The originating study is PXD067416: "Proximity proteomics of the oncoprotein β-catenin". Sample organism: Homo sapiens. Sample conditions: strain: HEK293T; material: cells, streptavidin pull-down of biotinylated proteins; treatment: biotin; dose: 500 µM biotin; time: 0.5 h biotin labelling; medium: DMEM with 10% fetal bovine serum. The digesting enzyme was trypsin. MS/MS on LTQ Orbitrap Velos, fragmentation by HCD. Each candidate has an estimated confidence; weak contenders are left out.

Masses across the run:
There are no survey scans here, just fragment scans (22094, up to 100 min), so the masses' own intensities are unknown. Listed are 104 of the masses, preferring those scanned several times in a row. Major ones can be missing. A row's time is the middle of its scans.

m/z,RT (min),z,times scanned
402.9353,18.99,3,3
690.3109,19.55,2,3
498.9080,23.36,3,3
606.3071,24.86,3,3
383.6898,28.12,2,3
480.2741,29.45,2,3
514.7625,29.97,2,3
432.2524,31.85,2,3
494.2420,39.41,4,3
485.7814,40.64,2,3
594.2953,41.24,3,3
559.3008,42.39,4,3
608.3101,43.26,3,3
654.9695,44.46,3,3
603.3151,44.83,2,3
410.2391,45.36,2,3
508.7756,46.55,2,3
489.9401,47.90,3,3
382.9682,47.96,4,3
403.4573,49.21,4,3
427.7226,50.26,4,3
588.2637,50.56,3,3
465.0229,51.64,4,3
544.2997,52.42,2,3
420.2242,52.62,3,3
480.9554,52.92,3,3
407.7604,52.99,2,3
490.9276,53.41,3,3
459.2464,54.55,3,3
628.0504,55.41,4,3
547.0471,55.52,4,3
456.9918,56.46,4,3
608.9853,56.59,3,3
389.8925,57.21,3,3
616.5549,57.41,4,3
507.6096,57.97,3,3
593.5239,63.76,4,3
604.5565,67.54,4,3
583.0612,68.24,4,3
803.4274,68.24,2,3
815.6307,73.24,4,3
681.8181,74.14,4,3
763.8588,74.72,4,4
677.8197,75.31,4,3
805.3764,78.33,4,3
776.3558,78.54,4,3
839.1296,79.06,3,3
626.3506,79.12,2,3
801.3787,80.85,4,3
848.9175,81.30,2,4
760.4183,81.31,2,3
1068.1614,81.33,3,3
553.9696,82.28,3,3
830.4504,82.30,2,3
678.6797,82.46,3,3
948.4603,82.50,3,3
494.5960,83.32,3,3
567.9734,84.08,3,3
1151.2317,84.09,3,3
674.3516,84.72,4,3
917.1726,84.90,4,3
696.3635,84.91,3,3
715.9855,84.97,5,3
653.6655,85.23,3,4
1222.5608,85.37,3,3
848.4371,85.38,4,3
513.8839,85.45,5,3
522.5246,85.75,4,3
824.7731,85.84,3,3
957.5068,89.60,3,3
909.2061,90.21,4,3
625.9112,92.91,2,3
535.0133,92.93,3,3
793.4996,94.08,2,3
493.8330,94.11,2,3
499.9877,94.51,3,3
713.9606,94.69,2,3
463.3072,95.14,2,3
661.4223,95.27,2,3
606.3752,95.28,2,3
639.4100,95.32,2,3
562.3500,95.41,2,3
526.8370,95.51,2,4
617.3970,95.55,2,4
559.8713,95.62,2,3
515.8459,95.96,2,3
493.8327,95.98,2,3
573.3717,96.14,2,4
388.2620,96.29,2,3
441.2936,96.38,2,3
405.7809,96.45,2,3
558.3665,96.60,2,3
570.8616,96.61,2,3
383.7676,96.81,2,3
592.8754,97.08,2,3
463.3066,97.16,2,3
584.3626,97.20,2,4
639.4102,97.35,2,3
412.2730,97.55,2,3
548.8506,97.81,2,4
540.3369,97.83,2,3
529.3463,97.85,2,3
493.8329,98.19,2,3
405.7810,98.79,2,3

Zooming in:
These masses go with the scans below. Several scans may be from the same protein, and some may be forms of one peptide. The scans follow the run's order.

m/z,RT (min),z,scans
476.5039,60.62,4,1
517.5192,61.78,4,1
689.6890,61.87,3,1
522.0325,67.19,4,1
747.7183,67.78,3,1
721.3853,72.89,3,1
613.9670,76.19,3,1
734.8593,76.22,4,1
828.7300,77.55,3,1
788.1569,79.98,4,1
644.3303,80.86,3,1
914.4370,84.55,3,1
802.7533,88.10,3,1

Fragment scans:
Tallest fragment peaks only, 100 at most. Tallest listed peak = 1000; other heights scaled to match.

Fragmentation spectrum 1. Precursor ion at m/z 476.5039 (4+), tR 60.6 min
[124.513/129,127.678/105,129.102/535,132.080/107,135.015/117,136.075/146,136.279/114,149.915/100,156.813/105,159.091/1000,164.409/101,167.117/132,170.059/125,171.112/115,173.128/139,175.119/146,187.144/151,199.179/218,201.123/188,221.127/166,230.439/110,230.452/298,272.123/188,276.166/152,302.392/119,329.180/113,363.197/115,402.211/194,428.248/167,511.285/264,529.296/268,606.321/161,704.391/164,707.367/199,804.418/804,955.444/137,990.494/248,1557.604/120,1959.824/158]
Likeliest peptide: KAEVTLDGVWPTDKTSR
Est. probability: 0.99
Other contenders: none
Peak labels: 159.09 is imm(W), 804.42 is y7, 529.30 is b5, 511.29 is b5-H2O, 990.49 is y8, 707.37 is y6, 201.12 is int VT, 272.12 is int DGV, 428.25 is b4, 606.32 is y5, 175.12 is y1, 173.13 is int VT-CO, 363.20 is y3, 329.18 is b3

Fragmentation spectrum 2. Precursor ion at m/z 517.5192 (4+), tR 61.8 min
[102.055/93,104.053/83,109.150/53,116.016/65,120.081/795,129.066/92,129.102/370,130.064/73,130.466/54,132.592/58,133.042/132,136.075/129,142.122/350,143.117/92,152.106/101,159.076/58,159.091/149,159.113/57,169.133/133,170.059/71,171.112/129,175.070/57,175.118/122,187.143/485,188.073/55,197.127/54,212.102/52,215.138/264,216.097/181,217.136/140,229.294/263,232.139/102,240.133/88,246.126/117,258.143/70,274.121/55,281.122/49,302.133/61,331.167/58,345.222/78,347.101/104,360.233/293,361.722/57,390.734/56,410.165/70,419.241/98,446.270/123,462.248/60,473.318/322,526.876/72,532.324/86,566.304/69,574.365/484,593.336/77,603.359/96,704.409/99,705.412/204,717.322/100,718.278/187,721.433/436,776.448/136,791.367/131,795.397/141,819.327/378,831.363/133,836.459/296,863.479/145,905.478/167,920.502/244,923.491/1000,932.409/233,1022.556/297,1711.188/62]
Likeliest peptide: ITNEKGEC(cam)IVSDFTIGRK
Est. probability: 0.99
Other contenders: none
Peak labels: 923.49 is y8, 120.08 is imm(F), 187.14 is a2, 574.37 is y5, 721.43 is y6, 129.10 is y1-H2O, 473.32 is y4, 1022.56 is y9, 836.46 is y7, 360.23 is y3, 215.14 is b2, 932.41 is b8, 216.10 is int TN, 905.48 is y8-H2O, 133.04 is imm(C(cam)), 171.11 is int IG, 246.13 is int C(cam)I-CO, 347.10 is int GEC(cam), 704.41 is y6-NH3, 102.06 is imm(E), 143.12 is int IG-CO, 240.13 is int EK-H2O, 258.14 is int EK, 302.13 is int VSD, 462.25 is y8++, 274.12 is int C(cam)I, 197.13 is b2-H2O

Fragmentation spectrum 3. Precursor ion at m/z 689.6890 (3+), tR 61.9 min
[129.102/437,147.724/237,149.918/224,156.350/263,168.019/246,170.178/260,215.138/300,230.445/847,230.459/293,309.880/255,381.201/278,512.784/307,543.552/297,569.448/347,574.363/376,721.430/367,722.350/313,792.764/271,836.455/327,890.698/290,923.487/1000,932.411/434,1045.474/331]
The same neutral mass as scan 2, at another charge and at about the same time. Shared peaks include scan 2's b2, b8, y5, y6, y7 and y8.
Likeliest peptide: ITNEKGEC(cam)IVSDFTIGRK
Est. probability: 0.90
Other contenders: none
Peak labels: 923.49 is y8, 129.10 is y1-H2O, 932.41 is b8, 574.36 is y5, 721.43 is y6, 836.46 is y7, 215.14 is b2

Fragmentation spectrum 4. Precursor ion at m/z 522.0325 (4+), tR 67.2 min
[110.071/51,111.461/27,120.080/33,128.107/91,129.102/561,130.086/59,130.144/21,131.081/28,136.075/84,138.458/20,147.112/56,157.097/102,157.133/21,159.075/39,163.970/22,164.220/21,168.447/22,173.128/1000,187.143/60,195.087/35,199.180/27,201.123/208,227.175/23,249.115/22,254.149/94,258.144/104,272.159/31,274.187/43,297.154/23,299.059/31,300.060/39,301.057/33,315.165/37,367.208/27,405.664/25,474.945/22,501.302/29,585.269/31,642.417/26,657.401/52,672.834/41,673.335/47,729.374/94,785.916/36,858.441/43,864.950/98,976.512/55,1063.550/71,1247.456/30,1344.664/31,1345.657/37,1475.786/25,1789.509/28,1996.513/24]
Likeliest peptide: SIGVGTLLSGHSGFDRPSAVK
Est. probability: 0.99
Other contenders: none
Peak labels: 173.13 is a2, 129.10 is y1-H2O, 201.12 is b2, 258.14 is b3, 157.10 is int GV, 864.95 is y17++, 254.15 is int GTL-H2O, 729.37 is y14++, 1063.55 is y10, 130.09 is y1-NH3, 147.11 is y1, 976.51 is y9, 657.40 is y6, 110.07 is imm(H), 673.34 is y13++ iso1, 672.83 is y13++, 159.08 is int GT, 1345.66 is y13 iso1, 315.17 is int GVGT, 785.92 is y15++, 195.09 is int GH, 120.08 is imm(F), 1344.66 is y13, 272.16 is int GTL, 501.30 is y5, 131.08 is int GT-CO, 199.18 is int LL-CO, 227.18 is int LL

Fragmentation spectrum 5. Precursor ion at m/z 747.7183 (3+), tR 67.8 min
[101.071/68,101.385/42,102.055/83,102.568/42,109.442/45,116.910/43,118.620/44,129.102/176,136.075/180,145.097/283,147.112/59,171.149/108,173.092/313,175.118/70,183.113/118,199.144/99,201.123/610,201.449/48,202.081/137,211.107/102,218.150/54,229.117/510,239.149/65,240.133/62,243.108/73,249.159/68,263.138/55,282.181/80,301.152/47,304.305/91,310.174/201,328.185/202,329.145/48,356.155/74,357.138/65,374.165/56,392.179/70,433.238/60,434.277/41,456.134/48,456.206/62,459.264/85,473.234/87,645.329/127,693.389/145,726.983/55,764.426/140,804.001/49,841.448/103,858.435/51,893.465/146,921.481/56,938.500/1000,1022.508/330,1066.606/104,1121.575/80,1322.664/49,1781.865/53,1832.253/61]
Likeliest peptide: EVVVYLDDNQKPPVGEGLNR
Est. probability: 0.90
Other contenders: none
Peak labels: 938.50 is y9, 201.12 is a2, 229.12 is b2, 328.19 is b3, 310.17 is b3-H2O, 136.08 is imm(Y), 645.33 is y6, 171.15 is int VV-CO, 841.45 is y8, 211.11 is b2-H2O, 199.14 is int VV, 459.26 is y4, 102.06 is a1, 243.11 is int NQ, 392.18 is int YLD, 175.12 is y1, 101.07 is imm(Q), 921.48 is y9-NH3, 263.14 is int VY
Apparently also in the isolation window: TASNVEEAFINTAK/2 at m/z 747.87, with 147.11 is y1, 173.09 is b2, 218.15 is y2, 374.17 is b4, 433.24 is y4, 473.23 is b5, 693.39 is y6, 764.43 is y7, 893.47 is y8, 1022.51 is y9, 1121.58 is y10

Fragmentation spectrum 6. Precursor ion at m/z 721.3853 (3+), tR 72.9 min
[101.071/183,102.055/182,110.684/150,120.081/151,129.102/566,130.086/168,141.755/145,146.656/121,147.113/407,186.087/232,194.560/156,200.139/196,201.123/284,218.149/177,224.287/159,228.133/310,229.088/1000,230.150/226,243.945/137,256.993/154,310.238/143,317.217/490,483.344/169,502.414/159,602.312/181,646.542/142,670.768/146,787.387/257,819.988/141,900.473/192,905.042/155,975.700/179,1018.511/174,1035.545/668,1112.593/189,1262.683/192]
Likeliest peptide: TKESGVGQININDNYLVGLK
Est. probability: 0.90
Other contenders: none
Peak labels: 1035.55 is y9, 129.10 is y1-H2O, 317.22 is y3, 147.11 is y1, 787.39 is b8, 230.15 is b2, 900.47 is b9, 1262.68 is y11, 101.07 is imm(Q), 102.06 is imm(E), 602.31 is b6, 1018.51 is y9-NH3, 130.09 is y1-NH3

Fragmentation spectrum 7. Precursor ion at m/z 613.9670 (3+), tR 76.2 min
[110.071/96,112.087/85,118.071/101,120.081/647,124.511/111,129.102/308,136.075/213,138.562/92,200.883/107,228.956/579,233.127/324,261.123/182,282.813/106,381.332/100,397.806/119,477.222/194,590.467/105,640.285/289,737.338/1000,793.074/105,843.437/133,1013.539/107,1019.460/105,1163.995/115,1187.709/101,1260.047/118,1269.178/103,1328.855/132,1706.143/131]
Likeliest peptide: GKYFVTFPYPYMNGR
Est. probability: 0.90
Other contenders: none
Peak labels: 737.34 is y6, 120.08 is imm(F), 233.13 is int PY-CO, 640.29 is y5, 136.08 is imm(Y), 477.22 is y4, 261.12 is int PY, 843.44 is b7, 112.09 is imm(R-NH3)

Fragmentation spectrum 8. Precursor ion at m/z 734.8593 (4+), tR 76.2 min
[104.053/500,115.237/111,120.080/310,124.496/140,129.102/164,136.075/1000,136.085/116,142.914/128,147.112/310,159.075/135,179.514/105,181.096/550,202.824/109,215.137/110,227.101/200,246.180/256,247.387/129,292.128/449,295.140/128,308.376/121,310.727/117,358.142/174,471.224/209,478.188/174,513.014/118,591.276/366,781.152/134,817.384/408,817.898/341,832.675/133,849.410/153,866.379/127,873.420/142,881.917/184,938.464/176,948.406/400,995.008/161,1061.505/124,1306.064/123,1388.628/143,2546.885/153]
Likeliest peptide: YQADIPEMLLEGESDEREQSKLEVK
Est. probability: 0.90
Other contenders: none
Peak labels: 136.08 is imm(Y), 104.05 is imm(M), 292.13 is b2, 948.41 is b8, 591.28 is b5, 147.11 is y1, 246.18 is y2, 471.22 is int IPEM, 227.10 is int PE, 881.92 is y15++, 938.46 is y16++, 358.14 is int PEM, 478.19 is b4, 129.10 is y1-H2O, 995.01 is y17++, 873.42 is y15-NH3++, 1061.51 is b9

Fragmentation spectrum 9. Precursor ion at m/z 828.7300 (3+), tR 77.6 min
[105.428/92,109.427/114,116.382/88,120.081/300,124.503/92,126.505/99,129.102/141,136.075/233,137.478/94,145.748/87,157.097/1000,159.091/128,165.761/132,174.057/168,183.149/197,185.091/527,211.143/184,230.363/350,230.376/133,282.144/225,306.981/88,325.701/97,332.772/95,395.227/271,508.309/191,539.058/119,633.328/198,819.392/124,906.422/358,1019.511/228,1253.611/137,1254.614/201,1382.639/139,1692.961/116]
Likeliest peptide: SPPLIGSESAYESFLSADDKASGR
Est. probability: 0.90
Other contenders: none
Peak labels: 157.10 is a2, 185.09 is b2, 906.42 is y9, 120.08 is imm(F), 395.23 is b4, 136.08 is imm(Y), 1019.51 is y10, 282.14 is b3, 1254.61 is y12 iso1, 633.33 is y6, 183.15 is int PL-CO, 508.31 is b5, 211.14 is int PL, 1382.64 is y13, 1253.61 is y12, 819.39 is y8

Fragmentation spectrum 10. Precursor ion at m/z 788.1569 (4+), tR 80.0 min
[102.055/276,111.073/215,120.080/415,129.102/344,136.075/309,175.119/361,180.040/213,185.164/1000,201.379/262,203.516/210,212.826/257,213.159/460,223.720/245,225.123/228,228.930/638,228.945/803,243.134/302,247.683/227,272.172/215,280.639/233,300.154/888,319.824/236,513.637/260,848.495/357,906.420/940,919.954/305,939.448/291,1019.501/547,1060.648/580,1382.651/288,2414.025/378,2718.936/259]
Relative to scan 9, the neutral mass is about 665.43 Da heavier. The peaks in common include that scan's y9, y10 and y13. Moved by the same mass: that scan's b4 to 1060.65 (b10 here).
Likeliest peptide: VLSPLRSPPLIGSESAYESFLSADDKASGR
Est. probability: 0.60
Other contenders: something unlisted 0.40
Peak labels: 185.16 is a2, 906.42 is y9, 1060.65 is b10, 1019.50 is y10, 213.16 is b2, 120.08 is imm(F), 175.12 is y1, 136.08 is imm(Y), 1382.65 is y13, 102.06 is imm(E)

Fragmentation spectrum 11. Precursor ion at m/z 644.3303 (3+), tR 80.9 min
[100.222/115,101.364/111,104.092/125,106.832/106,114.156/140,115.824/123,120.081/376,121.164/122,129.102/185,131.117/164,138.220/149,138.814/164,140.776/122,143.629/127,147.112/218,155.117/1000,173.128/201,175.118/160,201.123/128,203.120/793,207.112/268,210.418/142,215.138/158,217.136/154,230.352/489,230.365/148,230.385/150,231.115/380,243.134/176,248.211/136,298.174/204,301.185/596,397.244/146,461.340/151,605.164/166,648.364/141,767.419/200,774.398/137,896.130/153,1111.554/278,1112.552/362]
Likeliest peptide: VMLESFIDTQKFSVMR
Est. probability: 0.90
Other contenders: none
Peak labels: 231.12 is b2, 120.08 is imm(F), 1112.55 is y9 iso1, 1111.55 is y9, 767.42 is y6, 175.12 is y1

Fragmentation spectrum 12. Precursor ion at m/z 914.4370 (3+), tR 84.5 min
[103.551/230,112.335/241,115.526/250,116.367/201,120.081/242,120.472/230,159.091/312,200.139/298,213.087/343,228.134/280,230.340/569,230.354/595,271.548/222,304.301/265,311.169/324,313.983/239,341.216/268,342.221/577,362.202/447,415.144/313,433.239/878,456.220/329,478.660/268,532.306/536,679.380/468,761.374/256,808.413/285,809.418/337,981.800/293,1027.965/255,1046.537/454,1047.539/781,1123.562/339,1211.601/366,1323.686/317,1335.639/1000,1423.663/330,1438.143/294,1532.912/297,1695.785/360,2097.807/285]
Likeliest peptide: ITNYPTAWVEGSSPDSDLEFVANTK
Est. probability: 0.90
Other contenders: none
Peak labels: 1335.64 is y12, 433.24 is y4, 532.31 is y5, 679.38 is y6, 1046.54 is b9, 362.20 is y3, 1695.79 is y16, 1123.56 is y10, 456.22 is int PTAW, 311.17 is b3-H2O, 415.14 is int PDSD, 159.09 is imm(W), 808.41 is y7, 761.37 is b7, 120.08 is imm(F)

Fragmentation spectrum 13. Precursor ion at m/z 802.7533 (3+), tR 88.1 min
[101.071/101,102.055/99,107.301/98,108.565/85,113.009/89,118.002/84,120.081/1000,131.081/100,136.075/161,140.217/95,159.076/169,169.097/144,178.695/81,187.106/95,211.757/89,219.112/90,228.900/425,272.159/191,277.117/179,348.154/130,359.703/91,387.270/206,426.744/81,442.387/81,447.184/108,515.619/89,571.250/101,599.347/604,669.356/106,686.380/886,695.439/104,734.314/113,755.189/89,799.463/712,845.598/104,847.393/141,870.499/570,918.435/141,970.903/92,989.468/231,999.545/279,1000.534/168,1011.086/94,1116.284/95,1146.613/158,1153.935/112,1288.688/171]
Likeliest peptide: SAIPAMVGDYIAAFEAISPDVLR
Est. probability: 0.90
Other contenders: none
Peak labels: 120.08 is imm(F), 686.38 is y6, 799.46 is y7, 599.35 is y5, 870.50 is y8, 999.55 is y9, 387.27 is y3, 272.16 is b3, 277.12 is int FE, 1288.69 is y12, 159.08 is b2, 136.08 is imm(Y), 1146.61 is y10, 169.10 is int PA, 348.15 is int AFE, 669.36 is y6-NH3, 571.25 is int PAMVGD, 131.08 is a2, 102.06 is imm(E), 219.11 is int AF, 426.74 is y8-H2O++

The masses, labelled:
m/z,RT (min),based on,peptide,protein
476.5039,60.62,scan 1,KAEVTLDGVWPTDKTSR,NUP98
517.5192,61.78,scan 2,ITNEKGEC(cam)IVSDFTIGRK,NUP98
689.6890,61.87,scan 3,ITNEKGEC(cam)IVSDFTIGRK,NUP98
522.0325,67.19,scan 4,SIGVGTLLSGHSGFDRPSAVK,KANK1
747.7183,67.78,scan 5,EVVVYLDDNQKPPVGEGLNR,NUP98
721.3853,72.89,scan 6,TKESGVGQININDNYLVGLK,KANK1
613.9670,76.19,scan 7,GKYFVTFPYPYMNGR,LARS1
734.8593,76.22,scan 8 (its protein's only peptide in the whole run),YQADIPEMLLEGESDEREQSKLEVK,MTA3 (rests on one peptide)
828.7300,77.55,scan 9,SPPLIGSESAYESFLSADDKASGR,MAP1B
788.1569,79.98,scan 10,VLSPLRSPPLIGSESAYESFLSADDKASGR (uncertain),"MAP1B, if the peptide is right"
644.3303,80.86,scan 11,VMLESFIDTQKFSVMR,MCM2
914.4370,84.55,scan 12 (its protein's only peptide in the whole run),ITNYPTAWVEGSSPDSDLEFVANTK,OFD1 (rests on one peptide)
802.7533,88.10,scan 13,SAIPAMVGDYIAAFEAISPDVLR,KANK1

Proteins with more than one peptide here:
- Scans 1, 2, 3 and 5: 3 peptides of Nuclear pore complex protein Nup98-Nup96 (NUP98, P52948). These scans cover residues 753-770 and 798-834 of its 1817 residues.
- Scans 4, 6 and 13: 3 peptides of KN motif and ankyrin repeat domain-containing protein 1 (KANK1, Q14678). These scans cover residues 735-775 and 1130-1152 of its 1352 residues.